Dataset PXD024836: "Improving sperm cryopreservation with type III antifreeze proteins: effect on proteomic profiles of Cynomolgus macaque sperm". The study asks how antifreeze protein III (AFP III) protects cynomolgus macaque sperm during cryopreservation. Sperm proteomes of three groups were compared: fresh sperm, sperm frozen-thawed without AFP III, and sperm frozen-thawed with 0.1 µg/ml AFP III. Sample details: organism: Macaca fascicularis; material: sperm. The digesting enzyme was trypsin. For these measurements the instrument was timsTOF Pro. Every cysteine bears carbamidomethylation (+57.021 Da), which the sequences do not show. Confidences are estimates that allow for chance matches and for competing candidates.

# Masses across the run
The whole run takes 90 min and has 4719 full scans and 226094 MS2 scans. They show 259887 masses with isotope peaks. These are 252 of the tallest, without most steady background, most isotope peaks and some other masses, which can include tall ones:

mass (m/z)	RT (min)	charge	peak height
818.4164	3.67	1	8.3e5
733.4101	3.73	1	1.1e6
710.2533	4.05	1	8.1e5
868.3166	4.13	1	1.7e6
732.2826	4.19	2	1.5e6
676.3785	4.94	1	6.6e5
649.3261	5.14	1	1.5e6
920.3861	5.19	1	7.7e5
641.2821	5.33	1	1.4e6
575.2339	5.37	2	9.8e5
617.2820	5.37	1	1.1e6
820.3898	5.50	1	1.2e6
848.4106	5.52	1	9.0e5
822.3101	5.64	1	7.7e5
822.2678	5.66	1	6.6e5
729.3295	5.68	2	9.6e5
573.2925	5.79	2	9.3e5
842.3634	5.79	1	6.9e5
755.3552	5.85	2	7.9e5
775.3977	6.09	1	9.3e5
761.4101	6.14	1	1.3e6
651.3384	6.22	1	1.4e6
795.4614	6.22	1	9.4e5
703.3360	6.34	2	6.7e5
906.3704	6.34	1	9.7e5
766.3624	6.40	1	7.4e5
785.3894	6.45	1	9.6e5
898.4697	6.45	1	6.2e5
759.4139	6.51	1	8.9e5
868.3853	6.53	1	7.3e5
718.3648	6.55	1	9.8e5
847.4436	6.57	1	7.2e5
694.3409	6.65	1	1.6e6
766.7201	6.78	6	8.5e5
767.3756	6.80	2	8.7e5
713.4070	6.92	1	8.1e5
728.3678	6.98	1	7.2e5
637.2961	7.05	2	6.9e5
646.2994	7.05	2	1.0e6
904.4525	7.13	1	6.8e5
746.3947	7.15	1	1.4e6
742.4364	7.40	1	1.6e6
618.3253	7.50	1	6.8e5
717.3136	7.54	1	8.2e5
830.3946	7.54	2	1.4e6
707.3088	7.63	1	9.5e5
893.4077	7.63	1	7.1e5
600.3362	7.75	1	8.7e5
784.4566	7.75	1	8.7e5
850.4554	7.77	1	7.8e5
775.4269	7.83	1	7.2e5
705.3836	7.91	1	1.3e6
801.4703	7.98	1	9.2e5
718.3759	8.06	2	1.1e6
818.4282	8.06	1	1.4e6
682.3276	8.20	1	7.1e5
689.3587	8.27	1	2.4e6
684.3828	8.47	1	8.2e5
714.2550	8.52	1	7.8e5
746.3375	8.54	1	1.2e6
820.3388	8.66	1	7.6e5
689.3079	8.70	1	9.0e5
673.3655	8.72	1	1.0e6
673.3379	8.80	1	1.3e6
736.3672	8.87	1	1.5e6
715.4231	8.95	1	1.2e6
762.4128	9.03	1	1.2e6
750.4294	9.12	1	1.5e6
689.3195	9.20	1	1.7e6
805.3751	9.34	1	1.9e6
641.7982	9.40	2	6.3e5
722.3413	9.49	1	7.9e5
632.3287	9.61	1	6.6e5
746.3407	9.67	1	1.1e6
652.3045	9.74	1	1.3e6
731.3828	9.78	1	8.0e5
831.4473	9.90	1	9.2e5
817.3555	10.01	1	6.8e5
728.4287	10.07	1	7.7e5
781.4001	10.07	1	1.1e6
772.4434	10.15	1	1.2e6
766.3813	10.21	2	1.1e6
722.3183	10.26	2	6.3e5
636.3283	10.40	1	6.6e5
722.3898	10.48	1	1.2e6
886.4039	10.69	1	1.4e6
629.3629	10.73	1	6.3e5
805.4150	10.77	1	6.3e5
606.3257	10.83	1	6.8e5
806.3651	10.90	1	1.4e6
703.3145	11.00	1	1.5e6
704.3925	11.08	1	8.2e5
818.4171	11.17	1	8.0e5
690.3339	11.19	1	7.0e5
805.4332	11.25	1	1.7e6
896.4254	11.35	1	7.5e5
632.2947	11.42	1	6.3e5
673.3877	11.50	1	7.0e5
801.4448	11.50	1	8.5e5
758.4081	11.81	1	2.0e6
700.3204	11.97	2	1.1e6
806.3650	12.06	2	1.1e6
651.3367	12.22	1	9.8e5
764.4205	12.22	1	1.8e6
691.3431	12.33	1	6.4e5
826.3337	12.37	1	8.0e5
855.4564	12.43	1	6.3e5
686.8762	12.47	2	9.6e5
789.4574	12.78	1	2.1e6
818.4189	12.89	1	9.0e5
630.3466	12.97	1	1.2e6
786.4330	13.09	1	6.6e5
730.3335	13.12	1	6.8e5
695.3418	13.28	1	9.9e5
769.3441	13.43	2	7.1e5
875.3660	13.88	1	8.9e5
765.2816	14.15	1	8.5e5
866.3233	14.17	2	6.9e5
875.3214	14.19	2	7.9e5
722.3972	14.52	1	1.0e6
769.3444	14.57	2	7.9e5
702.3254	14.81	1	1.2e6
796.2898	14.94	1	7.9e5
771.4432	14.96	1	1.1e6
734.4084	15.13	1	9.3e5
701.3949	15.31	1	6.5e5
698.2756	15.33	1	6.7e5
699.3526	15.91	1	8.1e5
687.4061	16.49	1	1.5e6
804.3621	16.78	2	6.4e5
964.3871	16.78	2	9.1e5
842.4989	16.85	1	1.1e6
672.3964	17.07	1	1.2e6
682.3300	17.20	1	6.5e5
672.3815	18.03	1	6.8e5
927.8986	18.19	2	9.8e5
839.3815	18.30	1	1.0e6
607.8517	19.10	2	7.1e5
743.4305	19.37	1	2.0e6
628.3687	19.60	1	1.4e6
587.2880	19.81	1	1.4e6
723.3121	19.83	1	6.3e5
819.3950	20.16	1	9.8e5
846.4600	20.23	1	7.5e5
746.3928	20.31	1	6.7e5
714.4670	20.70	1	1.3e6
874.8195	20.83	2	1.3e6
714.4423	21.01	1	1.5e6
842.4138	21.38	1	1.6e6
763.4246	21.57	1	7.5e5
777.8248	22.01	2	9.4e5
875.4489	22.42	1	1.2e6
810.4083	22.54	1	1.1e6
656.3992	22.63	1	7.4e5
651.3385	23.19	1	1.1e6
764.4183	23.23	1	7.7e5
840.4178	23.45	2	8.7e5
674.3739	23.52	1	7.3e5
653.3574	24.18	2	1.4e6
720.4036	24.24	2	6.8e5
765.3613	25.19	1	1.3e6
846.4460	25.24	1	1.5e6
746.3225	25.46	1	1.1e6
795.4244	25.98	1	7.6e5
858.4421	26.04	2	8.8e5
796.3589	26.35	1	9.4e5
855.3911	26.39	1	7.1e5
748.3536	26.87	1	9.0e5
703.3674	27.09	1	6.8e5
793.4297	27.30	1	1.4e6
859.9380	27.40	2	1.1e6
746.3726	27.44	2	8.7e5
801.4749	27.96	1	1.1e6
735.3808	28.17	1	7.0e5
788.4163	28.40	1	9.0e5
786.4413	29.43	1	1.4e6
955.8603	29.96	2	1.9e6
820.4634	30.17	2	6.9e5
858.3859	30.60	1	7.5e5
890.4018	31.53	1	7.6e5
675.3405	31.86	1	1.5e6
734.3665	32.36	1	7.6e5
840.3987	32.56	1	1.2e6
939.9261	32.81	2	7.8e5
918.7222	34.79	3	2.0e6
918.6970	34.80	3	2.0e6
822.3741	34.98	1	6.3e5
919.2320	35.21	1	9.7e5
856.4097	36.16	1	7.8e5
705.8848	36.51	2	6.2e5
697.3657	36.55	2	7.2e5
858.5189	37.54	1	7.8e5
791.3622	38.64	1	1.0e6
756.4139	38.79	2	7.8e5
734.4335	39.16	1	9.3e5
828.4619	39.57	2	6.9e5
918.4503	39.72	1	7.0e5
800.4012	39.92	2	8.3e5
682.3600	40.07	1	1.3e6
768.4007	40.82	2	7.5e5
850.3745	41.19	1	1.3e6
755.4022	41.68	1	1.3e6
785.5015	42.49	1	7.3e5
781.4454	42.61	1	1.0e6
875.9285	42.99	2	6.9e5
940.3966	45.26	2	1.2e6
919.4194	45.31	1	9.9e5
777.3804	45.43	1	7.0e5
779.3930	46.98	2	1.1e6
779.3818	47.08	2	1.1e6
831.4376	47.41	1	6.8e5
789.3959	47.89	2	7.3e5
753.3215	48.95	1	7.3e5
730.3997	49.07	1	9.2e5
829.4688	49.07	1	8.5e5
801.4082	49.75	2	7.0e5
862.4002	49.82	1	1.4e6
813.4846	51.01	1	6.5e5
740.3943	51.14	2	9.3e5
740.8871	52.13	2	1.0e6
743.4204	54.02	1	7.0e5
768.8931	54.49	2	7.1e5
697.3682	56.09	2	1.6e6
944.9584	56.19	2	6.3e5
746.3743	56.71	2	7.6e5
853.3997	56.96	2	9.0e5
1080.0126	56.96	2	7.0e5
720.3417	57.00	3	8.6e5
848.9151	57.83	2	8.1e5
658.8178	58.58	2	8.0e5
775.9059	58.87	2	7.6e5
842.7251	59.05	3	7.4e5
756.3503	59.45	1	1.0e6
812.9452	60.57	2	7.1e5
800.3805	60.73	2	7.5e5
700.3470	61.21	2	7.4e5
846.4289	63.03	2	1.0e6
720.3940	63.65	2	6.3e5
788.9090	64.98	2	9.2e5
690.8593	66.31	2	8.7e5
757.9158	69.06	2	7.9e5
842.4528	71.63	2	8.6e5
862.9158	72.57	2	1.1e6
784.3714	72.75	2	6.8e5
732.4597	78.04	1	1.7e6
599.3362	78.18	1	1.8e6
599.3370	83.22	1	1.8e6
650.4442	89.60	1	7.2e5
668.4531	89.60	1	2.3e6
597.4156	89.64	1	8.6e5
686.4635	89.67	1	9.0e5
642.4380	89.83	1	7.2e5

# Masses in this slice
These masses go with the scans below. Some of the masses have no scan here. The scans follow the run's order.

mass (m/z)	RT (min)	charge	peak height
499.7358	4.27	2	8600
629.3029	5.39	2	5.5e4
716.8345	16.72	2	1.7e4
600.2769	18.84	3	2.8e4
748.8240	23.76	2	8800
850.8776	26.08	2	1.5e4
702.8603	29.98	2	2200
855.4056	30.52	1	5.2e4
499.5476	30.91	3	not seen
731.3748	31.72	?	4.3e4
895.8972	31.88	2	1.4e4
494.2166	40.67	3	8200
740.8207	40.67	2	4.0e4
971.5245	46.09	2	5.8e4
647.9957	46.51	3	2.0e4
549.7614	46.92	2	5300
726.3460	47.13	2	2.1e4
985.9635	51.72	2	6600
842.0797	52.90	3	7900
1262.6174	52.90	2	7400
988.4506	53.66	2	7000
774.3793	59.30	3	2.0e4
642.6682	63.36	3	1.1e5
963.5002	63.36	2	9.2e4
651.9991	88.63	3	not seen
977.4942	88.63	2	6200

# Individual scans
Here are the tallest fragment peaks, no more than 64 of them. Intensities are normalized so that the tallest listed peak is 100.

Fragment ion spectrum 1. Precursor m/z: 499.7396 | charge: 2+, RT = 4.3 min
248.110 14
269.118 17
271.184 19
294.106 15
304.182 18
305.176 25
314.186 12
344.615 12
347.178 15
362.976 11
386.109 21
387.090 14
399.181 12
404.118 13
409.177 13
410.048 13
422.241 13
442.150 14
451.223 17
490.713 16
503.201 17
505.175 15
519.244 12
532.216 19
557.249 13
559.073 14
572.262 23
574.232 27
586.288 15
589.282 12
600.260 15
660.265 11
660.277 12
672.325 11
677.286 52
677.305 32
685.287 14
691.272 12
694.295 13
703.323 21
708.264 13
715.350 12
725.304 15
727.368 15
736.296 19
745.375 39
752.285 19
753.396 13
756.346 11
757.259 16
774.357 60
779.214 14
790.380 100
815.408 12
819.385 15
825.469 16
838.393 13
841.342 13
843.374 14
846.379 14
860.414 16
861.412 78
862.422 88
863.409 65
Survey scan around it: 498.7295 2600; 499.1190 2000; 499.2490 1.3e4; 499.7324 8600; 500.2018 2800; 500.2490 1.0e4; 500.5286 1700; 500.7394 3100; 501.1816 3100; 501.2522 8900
Ions assigned:
677.305,y5
790.380,y6 +I
861.412,y7 +A
725.304,b6
532.216,y4-NH3
660.277,y5-NH3
304.182,b3-H2O
708.264,b6-NH3
Sequences that fit:
1) HAIQCDVR [98%]

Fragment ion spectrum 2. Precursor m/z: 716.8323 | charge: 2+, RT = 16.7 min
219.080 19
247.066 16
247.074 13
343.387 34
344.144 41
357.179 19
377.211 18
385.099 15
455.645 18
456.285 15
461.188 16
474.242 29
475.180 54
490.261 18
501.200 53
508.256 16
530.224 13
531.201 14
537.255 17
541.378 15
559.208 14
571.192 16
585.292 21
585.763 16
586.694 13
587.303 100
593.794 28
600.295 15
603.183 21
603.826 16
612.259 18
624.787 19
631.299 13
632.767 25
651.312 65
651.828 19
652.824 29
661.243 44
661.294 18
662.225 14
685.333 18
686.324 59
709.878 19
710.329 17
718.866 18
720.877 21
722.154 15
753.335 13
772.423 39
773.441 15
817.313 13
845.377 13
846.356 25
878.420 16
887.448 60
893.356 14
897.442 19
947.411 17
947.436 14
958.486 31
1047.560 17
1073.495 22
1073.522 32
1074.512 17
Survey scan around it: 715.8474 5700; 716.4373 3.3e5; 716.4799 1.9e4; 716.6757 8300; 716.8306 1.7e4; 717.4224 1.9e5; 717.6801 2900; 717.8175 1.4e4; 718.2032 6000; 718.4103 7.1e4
Ions assigned:
490.261,y4
587.303,y5 +P
772.423,y7 +GK
887.448,y8 +D
958.486,y9 +A
1073.522,y10 +D
537.255,y10++
593.794,y11++ +I
651.312,y12++ +D
247.074,b2 +MD
475.180,b4 +ID
661.243,b6 +AD
846.356,b8 +GK
585.292,y11-NH3++
219.080,a2
344.144,int DID
Sequences that fit:
1) MDIDADGKPQTNK [99%]

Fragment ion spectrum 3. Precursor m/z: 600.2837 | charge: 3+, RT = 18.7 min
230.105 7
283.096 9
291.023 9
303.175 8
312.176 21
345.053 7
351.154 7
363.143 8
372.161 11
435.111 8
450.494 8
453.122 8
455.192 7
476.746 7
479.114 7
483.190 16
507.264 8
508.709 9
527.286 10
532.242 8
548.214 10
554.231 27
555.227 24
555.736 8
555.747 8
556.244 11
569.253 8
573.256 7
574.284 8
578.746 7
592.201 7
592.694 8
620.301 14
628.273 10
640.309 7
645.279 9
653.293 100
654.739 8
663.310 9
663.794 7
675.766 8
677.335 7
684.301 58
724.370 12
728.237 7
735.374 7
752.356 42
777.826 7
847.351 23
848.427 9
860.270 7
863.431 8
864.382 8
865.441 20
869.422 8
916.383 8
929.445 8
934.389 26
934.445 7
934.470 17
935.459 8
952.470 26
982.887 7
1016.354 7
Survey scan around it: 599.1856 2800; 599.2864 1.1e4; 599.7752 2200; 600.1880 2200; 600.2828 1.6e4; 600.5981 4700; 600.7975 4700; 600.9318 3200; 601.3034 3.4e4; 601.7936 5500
Ions assigned:
312.176,y2 +HR
556.244,y4 +ED
684.301,y6 +GA
847.351,y7 +Y
934.389,y8 +S
483.190,b4
554.231,b5 +A
653.293,b6 +V
752.356,b7 +V
865.441,b8 +L
952.470,b9 +S
476.746,b9++
916.383,y8-H2O
934.470,b9-H2O
724.370,a7
372.161,int AYH
Sequences that fit:
1) [-18.0106]-EAYHAVVLSYGAEDHR [55%]

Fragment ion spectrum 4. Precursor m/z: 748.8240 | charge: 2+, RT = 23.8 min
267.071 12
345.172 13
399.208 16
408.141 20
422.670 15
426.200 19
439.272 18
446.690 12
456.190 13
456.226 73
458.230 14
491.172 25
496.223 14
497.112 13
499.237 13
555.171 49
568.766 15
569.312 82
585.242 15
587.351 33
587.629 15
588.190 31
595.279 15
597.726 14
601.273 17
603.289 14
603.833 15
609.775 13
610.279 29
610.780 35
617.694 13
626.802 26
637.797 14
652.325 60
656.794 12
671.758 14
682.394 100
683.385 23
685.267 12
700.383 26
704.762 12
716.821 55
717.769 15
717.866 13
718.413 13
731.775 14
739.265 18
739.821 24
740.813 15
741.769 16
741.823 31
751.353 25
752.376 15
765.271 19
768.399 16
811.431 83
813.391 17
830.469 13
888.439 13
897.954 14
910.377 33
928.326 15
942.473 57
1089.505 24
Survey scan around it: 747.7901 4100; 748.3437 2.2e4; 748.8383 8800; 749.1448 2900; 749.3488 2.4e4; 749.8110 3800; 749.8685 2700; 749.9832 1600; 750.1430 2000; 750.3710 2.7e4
Ions assigned:
399.208,y3 +SHR
456.226,y4 +G
569.312,y5 +L
682.394,y6 +L
811.431,y7 +E
942.473,y8 +M
1089.505,y9 +M[+15.9949]
609.775,y10++ +E
408.141,b3 +YDE
555.171,b4 +M[+15.9949]
928.326,b7 +MEL
601.273,y10-NH3++
491.172,b4-CH4SO
716.821,parent-CH4SO++
739.821,parent-H2O++
Sequences that fit:
1) YDEM[+15.9949]MELLGSHR [99%]

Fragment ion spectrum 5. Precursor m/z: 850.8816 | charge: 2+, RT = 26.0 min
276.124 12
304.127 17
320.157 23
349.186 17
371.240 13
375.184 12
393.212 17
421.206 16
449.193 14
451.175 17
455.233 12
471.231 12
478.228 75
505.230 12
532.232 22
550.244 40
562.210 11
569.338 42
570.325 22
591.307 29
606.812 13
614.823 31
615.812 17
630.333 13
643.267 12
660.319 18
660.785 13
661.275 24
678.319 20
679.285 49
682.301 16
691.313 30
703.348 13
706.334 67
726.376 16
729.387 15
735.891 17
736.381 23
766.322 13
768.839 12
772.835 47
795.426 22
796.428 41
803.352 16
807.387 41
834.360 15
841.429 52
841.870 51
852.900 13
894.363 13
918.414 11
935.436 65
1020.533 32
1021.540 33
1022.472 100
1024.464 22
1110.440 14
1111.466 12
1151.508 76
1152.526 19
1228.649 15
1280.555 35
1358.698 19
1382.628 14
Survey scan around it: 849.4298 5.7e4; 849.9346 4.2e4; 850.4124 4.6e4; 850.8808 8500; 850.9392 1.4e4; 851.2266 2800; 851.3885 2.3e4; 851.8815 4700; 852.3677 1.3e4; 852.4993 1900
Ions assigned:
349.186,y3 +AMK
478.228,y4 +E
591.307,y5 +I
706.334,y6 +D
807.387,y7 +T
935.436,y8 +Q
1022.472,y9 +S
1151.508,y10 +E
1280.555,y11 +E
772.835,y13++ +YT
320.157,b3 +VGY
421.206,b4 +T
550.244,b5 +E
679.285,b6 +E
766.322,b7 +S
894.363,b8 +Q
1110.440,b10 +TD
918.414,y8-NH3
682.301,y12-H2O++
532.232,b5-H2O
661.275,b6-H2O
393.212,a4
841.870,parent-H2O++
451.175,int GYTE
Sequences that fit:
1) VGYTEESQTDIEAMK [99%]

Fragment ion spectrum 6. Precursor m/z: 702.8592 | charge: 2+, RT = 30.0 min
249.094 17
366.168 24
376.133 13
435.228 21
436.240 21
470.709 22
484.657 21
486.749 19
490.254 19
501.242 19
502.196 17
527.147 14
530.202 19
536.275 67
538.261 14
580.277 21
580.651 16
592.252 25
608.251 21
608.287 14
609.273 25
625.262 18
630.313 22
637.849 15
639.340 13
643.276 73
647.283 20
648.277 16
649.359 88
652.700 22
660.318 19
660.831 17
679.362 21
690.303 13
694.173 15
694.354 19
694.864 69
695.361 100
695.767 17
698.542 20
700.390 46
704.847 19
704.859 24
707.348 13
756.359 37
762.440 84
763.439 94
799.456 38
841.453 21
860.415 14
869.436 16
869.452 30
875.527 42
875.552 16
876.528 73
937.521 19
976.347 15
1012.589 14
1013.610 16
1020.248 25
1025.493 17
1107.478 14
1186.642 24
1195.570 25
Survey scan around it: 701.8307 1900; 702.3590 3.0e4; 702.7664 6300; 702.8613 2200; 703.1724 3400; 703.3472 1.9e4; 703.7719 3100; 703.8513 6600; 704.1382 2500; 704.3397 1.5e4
Ions assigned:
435.228,y3 +PYR
536.275,y4 +T
649.359,y5 +L
762.440,y6 +L
875.527,y7 +L
1012.589,y8 +H
1186.642,y10 +SS
530.202,b5
643.276,b6 +L
756.359,b7 +L
869.452,b8 +L
625.262,b6-H2O
841.453,a8
694.354,parent-NH3++
Sequences that fit:
1) MSSSHLLLTPYR [99%]

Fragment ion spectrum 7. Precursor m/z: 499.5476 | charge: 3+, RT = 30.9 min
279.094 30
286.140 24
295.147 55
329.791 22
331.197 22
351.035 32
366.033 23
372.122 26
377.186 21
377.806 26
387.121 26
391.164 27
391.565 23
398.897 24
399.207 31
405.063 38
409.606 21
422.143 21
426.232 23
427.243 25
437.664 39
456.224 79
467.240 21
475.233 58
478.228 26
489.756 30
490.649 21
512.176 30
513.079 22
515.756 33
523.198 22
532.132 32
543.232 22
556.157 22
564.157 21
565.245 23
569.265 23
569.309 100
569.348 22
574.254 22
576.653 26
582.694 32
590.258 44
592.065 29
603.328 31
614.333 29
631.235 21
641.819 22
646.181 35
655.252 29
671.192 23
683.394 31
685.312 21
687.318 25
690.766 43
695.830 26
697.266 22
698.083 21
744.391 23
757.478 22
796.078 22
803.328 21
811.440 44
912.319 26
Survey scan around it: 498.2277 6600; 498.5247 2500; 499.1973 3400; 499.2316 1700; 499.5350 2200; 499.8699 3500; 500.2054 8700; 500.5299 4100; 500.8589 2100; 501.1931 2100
Same neutral mass as scan 4, in a different charge state, but 7 min later. A modification may sit on another residue here, which would move the fragments between the two sites. The peaks in common include scan 4's y3, y4, y5 and y7.
Ions assigned:
399.207,y3 +SHR
456.224,y4 +G
569.309,y5 +L
811.440,y7 +EL
279.094,b2 +YD
295.147,y2-NH3
Sequences that fit:
1) YDEMM[+15.9949]ELLGSHR [55%]
2) YDEM[+15.9949]MELLGSHR [35%]

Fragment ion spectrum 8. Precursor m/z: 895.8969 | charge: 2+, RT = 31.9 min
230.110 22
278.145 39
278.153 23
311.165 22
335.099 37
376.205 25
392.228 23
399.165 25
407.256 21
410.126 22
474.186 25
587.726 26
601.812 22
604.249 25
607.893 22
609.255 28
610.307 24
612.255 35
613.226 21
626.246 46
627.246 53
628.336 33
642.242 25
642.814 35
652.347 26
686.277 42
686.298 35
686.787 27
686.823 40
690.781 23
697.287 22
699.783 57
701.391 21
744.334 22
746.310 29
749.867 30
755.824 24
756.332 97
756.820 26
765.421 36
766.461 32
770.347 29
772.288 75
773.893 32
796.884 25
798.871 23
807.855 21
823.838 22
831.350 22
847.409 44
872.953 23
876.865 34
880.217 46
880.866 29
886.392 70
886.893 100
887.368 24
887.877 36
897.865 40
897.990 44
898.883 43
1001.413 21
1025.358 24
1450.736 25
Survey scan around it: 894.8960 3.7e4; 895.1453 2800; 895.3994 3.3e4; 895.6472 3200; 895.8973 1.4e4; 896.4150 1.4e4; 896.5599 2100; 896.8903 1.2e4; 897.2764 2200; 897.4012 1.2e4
Ions assigned: -
Sequences that fit: no confident match

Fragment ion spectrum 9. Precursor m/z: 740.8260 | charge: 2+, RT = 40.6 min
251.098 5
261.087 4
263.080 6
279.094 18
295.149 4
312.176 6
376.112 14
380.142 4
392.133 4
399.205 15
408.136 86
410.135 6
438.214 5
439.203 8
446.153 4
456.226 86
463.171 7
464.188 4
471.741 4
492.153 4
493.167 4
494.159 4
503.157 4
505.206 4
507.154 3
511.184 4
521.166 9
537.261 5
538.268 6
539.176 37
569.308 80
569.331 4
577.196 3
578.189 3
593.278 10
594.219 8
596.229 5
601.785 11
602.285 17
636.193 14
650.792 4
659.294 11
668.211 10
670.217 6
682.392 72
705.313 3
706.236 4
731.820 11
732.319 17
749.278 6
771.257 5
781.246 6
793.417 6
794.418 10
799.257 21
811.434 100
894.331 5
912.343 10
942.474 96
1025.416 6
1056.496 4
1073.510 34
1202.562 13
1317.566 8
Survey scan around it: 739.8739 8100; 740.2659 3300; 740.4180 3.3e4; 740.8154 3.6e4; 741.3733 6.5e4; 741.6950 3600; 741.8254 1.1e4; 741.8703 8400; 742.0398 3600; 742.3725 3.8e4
Against scan 4, this peptide measures about 16.00 Da lighter. Shared peaks include that scan's b3, y3, y4, y5, y6, y7 and y8. Moved by the same mass, divided by the ion's charge: scan 4's b4 to 539.176, b7 to 912.343, y9 to 1073.510, y10++ to 601.785.
Ions assigned:
312.176,y2 +HR
399.205,y3 +S
456.226,y4 +G
569.308,y5 +L
682.392,y6 +L
811.434,y7 +E
942.474,y8 +M
471.741,y8++
1073.510,y9 +M
537.261,y9++
1202.562,y10 +E
601.785,y10++
1317.566,y11 +D
659.294,y11++
279.094,b2 +YD
408.136,b3 +E
539.176,b4 +M
670.217,b5 +M
799.257,b6 +E
912.343,b7 +L
1025.416,b8 +L
295.149,y2-NH3
438.214,y4-H2O
439.203,y4-NH3
793.417,y7-H2O
794.418,y7-NH3
1056.496,y9-NH3
261.087,b2-H2O
521.166,b4-H2O
781.246,b6-H2O
894.331,b7-H2O
251.098,a2
380.142,a3
511.184,a4
771.257,a6
731.820,parent-H2O++
732.319,parent-NH3++
376.112,int DEM
507.154,int DEMM
Sequences that fit:
1) YDEMMELLGSHR [99%]

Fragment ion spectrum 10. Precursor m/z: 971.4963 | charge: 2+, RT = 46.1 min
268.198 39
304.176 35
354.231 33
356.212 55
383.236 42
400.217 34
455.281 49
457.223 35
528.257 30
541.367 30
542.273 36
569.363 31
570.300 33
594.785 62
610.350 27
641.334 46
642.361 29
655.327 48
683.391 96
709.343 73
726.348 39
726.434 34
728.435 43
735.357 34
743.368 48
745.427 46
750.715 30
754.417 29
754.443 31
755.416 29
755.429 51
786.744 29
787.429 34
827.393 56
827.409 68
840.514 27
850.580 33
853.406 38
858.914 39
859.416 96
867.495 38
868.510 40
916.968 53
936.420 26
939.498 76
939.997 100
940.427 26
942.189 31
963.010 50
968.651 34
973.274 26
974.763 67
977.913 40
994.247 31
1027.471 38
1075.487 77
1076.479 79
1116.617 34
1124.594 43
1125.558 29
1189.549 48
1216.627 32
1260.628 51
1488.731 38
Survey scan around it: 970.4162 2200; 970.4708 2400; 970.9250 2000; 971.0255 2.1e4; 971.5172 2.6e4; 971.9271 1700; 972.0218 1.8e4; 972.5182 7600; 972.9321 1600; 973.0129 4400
Ions assigned:
655.327,y5
726.348,y6 +A
827.409,y7 +T
1075.487,y9 +M[+15.9949]T
594.785,y10++ +I
356.212,b3 +IIE
455.281,b4 +V
683.391,b6 +ID
754.443,b7 +A
867.495,b8 +I
1216.627,b11 +M[+15.9949]TT
709.343,y6-NH3
735.357,y13-H2O++
726.434,a7
939.498,parent-CH4SO++
963.010,parent-NH3++
457.223,int EVID
939.997,parent-CH4SO++ M+1
Sequences that fit:
1) IIEVIDAIM[+15.9949]TTAQSHQR [99%]

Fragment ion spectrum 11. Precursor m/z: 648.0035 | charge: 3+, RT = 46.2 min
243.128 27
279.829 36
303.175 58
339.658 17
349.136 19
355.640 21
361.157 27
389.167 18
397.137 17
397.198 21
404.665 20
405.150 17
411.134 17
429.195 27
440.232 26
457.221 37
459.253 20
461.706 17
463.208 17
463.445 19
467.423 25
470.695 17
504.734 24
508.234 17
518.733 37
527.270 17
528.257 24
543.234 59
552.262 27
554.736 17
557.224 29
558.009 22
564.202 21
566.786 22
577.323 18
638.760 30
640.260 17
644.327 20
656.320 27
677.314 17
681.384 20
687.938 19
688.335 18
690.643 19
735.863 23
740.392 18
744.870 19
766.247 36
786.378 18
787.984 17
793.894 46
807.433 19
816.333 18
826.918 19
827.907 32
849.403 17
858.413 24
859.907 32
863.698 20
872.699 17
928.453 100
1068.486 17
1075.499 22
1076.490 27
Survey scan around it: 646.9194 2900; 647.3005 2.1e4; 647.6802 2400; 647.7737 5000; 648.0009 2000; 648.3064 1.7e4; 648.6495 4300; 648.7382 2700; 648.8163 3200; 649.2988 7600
Ions assigned:
303.175,y2 +QR
440.232,y3 +H
527.270,y4 +S
928.453,y8
1075.499,y9 +M[+15.9949]
793.894,y14++
858.413,y15++ +E
849.403,y15-H2O++
Sequences that fit:
1) IIEVIDAIM[+15.9949]TTAQSHQR [90%]

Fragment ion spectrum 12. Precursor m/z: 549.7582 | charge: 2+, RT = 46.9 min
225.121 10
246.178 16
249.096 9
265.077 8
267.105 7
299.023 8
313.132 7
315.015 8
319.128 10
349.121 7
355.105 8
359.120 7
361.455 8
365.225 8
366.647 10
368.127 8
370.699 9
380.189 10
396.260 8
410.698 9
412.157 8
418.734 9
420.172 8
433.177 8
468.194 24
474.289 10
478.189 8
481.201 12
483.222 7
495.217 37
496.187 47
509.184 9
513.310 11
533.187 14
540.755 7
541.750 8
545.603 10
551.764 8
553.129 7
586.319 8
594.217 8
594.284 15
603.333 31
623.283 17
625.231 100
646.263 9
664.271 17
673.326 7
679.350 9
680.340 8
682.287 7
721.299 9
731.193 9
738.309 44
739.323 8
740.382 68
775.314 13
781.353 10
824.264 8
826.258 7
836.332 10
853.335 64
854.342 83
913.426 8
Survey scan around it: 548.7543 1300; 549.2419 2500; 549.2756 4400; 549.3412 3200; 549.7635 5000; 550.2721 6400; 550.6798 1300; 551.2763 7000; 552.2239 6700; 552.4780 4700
Ions assigned:
246.178,y2 +VK
474.289,y4 +ID
603.333,y5 +E
740.382,y6 +H
370.699,y6++
496.187,b4
625.231,b5 +E
738.309,b6 +I
853.335,b7 +D
468.194,a4
540.755,parent-H2O++
249.096,int HE-H2O
267.105,int HE
380.189,int HEI
495.217,int HEID
Sequences that fit:
1) DGWHEIDVK [98%]

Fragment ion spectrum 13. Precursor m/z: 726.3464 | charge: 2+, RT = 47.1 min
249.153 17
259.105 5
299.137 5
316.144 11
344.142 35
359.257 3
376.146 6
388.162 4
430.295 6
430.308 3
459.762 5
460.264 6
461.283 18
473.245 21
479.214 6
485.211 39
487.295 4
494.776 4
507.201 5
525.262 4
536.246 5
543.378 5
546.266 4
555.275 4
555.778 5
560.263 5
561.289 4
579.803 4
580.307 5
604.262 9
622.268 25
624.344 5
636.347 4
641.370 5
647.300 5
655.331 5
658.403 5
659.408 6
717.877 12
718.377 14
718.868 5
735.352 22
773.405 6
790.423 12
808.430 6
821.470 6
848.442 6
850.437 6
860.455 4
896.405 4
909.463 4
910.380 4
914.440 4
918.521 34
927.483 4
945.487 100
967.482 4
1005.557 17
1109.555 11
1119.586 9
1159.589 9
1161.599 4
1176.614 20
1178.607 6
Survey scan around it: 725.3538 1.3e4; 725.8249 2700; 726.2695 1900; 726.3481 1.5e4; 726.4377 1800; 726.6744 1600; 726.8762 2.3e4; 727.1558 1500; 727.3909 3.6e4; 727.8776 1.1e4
Ions assigned:
388.162,y3 +TMH
485.211,y4 +P
622.268,y5 +H
735.352,y6 +L
848.442,y7 +L
945.487,y8 +P
473.245,y8++
344.142,b3 +DDL
507.201,b4 +Y
604.262,b5 +P
967.482,b8 +LLH
927.483,y8-H2O
316.144,a3
461.283,int PLLH
Sequences that fit:
1) DDLYPLLHPTMH [99%]

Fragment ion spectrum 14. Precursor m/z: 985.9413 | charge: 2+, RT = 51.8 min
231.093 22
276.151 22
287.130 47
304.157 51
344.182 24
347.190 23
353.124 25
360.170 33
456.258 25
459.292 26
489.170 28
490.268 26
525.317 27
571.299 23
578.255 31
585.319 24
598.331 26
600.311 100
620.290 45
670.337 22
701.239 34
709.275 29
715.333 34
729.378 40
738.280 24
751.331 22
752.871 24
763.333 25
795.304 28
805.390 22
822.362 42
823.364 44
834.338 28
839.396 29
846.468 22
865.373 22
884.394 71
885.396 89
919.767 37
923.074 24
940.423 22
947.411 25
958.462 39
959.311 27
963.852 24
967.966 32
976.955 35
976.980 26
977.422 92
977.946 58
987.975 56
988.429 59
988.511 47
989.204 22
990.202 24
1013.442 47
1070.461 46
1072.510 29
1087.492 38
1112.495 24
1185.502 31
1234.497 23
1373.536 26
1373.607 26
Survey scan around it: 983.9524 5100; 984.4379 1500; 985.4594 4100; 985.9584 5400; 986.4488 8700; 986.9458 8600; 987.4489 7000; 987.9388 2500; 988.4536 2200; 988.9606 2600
Ions assigned:
884.394,y7
1013.442,y8 +E
1185.502,y10 +TA
600.311,b5
715.333,b6 +D
958.462,b9 +ATA
1087.492,b10 +E
1070.461,b10-NH3
976.955,parent-H2O++
977.422,parent-NH3++
489.170,int QNMD
738.280,int PCADFF
Sequences that fit:
1) LIQNMDATAEPCADFFK [90%]

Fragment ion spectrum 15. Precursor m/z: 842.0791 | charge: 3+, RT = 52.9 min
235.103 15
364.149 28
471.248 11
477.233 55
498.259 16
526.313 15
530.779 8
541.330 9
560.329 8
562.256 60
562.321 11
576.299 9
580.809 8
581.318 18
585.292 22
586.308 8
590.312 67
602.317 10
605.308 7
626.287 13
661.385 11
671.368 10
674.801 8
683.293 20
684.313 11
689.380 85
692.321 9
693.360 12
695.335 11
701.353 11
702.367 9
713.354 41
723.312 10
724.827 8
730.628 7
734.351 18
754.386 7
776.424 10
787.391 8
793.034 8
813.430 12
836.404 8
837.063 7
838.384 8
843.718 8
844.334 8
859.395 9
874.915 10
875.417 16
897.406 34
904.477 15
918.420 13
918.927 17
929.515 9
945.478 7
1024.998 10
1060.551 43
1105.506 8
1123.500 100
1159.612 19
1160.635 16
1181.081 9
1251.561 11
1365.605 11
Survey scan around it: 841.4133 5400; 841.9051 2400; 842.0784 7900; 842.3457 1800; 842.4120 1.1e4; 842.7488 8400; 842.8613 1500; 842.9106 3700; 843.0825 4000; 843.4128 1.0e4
Ions assigned:
605.308,y5
734.351,y6 +E
897.406,y7 +Y
1123.500,y9 +PE
562.256,y9++
1251.561,y10 +Q
626.287,y10++
1365.605,y11 +N
683.293,y11++
874.915,y15++
918.420,y16++ +S
1181.081,y21++
235.103,b2 +YA
364.149,b3 +E
477.233,b4 +L
590.312,b5 +L
689.380,b6 +V
776.424,b7 +S
904.477,b8 +Q
1060.551,b10 +GV
1159.612,b11 +V
1105.506,y9-H2O
674.801,y11-NH3++
671.368,b6-H2O
562.321,a5
661.385,a6
836.404,parent-NH3+++
875.417,y15++ M+1
918.927,y16++ M+1
Sequences that fit:
1) YAELLVSQGVVNQPEYEEEISK [99%]

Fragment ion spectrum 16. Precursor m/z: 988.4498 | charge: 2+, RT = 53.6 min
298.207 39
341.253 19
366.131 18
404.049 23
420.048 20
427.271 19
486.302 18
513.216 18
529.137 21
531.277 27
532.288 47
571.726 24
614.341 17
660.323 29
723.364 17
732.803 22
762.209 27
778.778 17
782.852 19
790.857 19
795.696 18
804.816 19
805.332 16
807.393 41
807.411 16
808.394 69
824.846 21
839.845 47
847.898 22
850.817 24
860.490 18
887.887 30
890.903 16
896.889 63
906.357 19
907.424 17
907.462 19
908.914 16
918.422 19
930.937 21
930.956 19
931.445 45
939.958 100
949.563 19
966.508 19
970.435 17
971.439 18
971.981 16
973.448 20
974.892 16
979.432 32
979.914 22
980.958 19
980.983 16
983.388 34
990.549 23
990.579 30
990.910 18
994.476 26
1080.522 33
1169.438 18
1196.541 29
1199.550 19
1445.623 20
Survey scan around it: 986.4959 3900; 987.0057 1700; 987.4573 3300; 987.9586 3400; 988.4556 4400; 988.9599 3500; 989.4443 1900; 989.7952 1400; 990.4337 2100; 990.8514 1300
Ions assigned:
531.277,y4
660.323,y5 +E
807.393,y6 +F
1080.522,y9 +SSV
839.845,y15++
298.207,b3 +AIL
614.341,b7
983.388,b10 +S[+79.9663]DS
1445.623,b14
790.857,y15-H3PO4++
887.887,y16-NH3++
979.432,parent-H2O++
979.914,parent-NH3++
Sequences that fit:
1) AILAGSTS[+79.9663]DSSVFEEVQR [50%]
2) AILAGS[+79.9663]TSDSSVFEEVQR [10%]
3) AILAGST[+79.9663]SDSSVFEEVQR [10%]

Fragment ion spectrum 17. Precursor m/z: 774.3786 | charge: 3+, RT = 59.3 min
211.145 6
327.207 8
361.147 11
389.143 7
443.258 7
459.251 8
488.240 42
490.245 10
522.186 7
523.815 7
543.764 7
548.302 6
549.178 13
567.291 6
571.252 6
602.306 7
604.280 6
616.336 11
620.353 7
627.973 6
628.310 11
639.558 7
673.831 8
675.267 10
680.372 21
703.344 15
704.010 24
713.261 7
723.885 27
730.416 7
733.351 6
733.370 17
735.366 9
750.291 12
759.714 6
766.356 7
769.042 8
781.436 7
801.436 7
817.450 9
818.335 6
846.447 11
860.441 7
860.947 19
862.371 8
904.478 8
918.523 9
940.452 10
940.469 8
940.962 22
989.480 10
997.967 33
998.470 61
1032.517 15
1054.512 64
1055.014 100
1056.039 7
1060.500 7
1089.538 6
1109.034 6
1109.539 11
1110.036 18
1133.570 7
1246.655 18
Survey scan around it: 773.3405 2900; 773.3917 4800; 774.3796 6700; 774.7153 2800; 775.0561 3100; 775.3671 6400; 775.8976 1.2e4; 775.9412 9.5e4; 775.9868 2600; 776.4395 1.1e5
Ions assigned:
488.240,y4
616.336,y5 +K
1032.517,y9
1133.570,y10 +T
567.291,y10++
1246.655,y11 +L
680.372,y12++ +L
723.885,y13++ +S
860.441,y15++ +CI
940.469,y16++ +C
997.967,y17++ +D
1054.512,y18++ +L
703.344,y18+++
389.143,int LDC
549.178,int LDCC
998.470,y17++ M+1
1055.014,y18++ M+1
Sequences that fit:
1) NVLDCCISLLTESSLKPTDR [99%]

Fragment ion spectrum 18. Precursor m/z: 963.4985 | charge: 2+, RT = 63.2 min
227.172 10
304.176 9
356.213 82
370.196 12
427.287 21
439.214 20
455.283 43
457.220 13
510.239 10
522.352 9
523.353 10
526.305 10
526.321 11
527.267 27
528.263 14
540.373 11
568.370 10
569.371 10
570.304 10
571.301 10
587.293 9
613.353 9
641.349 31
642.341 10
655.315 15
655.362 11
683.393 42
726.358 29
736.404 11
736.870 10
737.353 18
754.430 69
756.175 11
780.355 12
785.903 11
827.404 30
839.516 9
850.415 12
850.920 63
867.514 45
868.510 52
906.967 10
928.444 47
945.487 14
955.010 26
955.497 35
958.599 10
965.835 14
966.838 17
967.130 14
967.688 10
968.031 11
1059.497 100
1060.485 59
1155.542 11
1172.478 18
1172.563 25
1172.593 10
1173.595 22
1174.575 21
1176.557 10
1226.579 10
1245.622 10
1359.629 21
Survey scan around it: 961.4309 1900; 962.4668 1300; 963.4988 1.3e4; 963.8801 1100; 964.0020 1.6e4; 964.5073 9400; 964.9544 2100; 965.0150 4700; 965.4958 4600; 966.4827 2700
Compared with scan 10, this peptide measures about 16.00 Da lighter. Shared peaks include that scan's b3, b4, b6, b7, b8, y5, y6 and y7. Moved by the same mass: scan 10's y9 to 1059.497.
Ions assigned:
527.267,y4
655.315,y5 +Q
726.358,y6 +A
827.404,y7 +T
928.444,y8 +T
1059.497,y9 +M
1172.593,y10 +I
785.903,y14++
850.415,y15++ +E
906.967,y16++ +I
227.172,b2 +II
356.213,b3 +E
455.283,b4 +V
568.370,b5 +I
683.393,b6 +D
754.430,b7 +A
867.514,b8 +I
510.239,y4-NH3
1155.542,y10-NH3
1226.579,y11-NH3
427.287,a4
540.373,a5
839.516,a8
955.010,parent-NH3++
Sequences that fit:
1) IIEVIDAIMTTAQSHQR [99%]

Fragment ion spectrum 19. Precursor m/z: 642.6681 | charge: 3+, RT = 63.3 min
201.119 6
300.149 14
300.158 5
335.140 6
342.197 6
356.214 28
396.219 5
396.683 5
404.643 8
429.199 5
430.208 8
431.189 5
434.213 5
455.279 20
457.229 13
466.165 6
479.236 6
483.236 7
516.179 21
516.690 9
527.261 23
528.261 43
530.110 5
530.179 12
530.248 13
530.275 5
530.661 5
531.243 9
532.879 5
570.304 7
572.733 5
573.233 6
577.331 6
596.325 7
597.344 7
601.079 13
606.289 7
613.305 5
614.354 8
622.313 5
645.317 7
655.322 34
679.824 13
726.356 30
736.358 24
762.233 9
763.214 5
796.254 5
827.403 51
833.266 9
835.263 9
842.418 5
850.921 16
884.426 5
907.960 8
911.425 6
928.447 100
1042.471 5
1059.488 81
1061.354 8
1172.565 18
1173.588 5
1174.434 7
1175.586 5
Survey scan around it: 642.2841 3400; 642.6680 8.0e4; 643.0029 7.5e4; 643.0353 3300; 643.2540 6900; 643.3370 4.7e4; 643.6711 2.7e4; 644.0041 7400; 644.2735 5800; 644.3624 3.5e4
The same neutral mass as scan 18, at another charge and at about the same time. Recurring here: that scan's b3, b4, y4, y5, y6, y7, y8 and y9.
Ions assigned:
527.261,y4
655.322,y5 +Q
726.356,y6 +A
827.403,y7 +T
928.447,y8 +T
1059.488,y9 +M
530.248,y9++
1172.565,y10 +I
622.313,y11++ +A
679.824,y12++ +D
736.358,y13++ +I
356.214,b3 +IIE
455.279,b4 +V
911.425,y8-NH3
1042.471,y9-NH3
613.305,y11-H2O++
300.149,int IDA
342.197,int IEV
431.189,int DAIM
Sequences that fit:
1) IIEVIDAIMTTAQSHQR [99%]

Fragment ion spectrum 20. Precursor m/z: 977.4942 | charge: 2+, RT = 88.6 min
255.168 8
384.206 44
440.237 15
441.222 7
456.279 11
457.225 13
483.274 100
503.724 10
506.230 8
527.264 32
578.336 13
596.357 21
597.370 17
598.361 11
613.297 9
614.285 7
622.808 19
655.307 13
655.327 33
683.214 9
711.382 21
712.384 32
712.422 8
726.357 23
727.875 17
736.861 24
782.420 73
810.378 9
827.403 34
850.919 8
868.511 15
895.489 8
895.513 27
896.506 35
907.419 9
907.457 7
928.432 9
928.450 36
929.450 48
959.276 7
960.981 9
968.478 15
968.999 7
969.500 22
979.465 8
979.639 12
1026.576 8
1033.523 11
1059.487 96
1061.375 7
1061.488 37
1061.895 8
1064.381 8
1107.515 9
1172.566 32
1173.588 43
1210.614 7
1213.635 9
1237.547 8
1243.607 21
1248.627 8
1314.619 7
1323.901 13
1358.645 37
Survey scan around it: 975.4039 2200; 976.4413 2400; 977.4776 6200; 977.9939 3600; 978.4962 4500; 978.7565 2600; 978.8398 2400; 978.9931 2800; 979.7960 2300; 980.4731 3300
Against scan 19, this peptide measures about 27.99 Da heavier. Shared peaks include scan 19's y4, y5, y6, y7, y8, y9 and y10. Shifted by that mass: scan 19's b3 to 384.206, b4 to 483.274.
Ions assigned:
440.237,y3 +HQR
527.264,y4 +S
655.327,y5 +Q
726.357,y6 +A
827.403,y7 +T
928.450,y8 +T
1059.487,y9 +M
1172.566,y10 +I
1243.607,y11 +A
1358.645,y12 +D
255.168,b2 +[+27.9949]-II
384.206,b3 +E
483.274,b4 +V
596.357,b5 +I
711.382,b6 +D
782.420,b7 +A
895.513,b8 +I
810.378,y7-NH3
613.297,y11-H2O++
1210.614,b11-H2O
968.478,parent-H2O++
457.225,int EVID
Sequences that fit:
1) [+27.9949]-IIEVIDAIMTTAQSHQR [90%]

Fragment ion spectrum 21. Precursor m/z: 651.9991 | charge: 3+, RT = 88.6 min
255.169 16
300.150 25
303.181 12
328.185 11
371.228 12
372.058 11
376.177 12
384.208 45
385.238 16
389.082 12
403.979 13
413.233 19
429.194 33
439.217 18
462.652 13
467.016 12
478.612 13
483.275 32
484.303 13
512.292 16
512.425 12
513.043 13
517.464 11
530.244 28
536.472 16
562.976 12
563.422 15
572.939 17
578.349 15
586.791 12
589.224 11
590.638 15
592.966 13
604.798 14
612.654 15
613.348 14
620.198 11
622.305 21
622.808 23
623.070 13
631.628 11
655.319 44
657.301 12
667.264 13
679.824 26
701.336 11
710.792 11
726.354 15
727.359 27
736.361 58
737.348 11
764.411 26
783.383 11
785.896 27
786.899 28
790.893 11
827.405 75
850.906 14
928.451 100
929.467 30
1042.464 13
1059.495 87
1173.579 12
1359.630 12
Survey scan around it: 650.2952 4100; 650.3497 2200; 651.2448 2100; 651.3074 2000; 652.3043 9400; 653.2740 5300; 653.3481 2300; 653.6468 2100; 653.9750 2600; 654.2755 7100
The same neutral mass as scan 20, in a different charge state and at about the same time. Recurring here: scan 20's b2, b3, b4, y5, y6, y7, y8 and y9.
Ions assigned:
303.181,y2 +QR
655.319,y5 +QSH
726.354,y6 +A
827.405,y7 +T
928.451,y8 +T
1059.495,y9 +M
530.244,y9++
586.791,y10++ +I
622.305,y11++ +A
679.824,y12++ +D
736.361,y13++ +I
785.896,y14++ +V
255.169,b2 +[+27.9949]-II
384.208,b3 +E
483.275,b4 +V
1042.464,y9-NH3
727.359,y13-H2O++
578.349,b5-H2O
764.411,b7-H2O
300.150,int IDA
328.185,int VID
413.233,int IDAI
622.808,y11++ M+1
Sequences that fit:
1) [+27.9949]-IIEVIDAIMTTAQSHQR [80%]

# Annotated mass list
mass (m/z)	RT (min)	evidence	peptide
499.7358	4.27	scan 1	HAIQCDVR
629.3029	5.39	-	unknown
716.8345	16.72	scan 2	MDIDADGKPQTNK
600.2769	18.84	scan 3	[-18.0106]-EAYHAVVLSYGAEDHR (uncertain)
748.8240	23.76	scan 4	YDEM[+15.9949]MELLGSHR
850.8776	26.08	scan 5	VGYTEESQTDIEAMK
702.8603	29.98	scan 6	MSSSHLLLTPYR
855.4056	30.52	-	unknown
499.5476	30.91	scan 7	YDEMM[+15.9949]ELLGSHR (site uncertain)
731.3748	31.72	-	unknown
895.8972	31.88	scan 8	unknown
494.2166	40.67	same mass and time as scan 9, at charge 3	YDEMMELLGSHR
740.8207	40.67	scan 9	YDEMMELLGSHR
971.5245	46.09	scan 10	IIEVIDAIM[+15.9949]TTAQSHQR
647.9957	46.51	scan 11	IIEVIDAIM[+15.9949]TTAQSHQR
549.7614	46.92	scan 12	DGWHEIDVK
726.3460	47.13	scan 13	DDLYPLLHPTMH
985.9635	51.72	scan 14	LIQNMDATAEPCADFFK
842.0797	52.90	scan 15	YAELLVSQGVVNQPEYEEEISK
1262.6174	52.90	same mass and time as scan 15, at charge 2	YAELLVSQGVVNQPEYEEEISK
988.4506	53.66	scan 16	AILAGSTS[+79.9663]DSSVFEEVQR (only a guess)
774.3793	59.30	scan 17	NVLDCCISLLTESSLKPTDR
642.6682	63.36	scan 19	IIEVIDAIMTTAQSHQR
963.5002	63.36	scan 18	IIEVIDAIMTTAQSHQR
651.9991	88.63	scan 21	[+27.9949]-IIEVIDAIMTTAQSHQR (uncertain)
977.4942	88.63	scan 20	[+27.9949]-IIEVIDAIMTTAQSHQR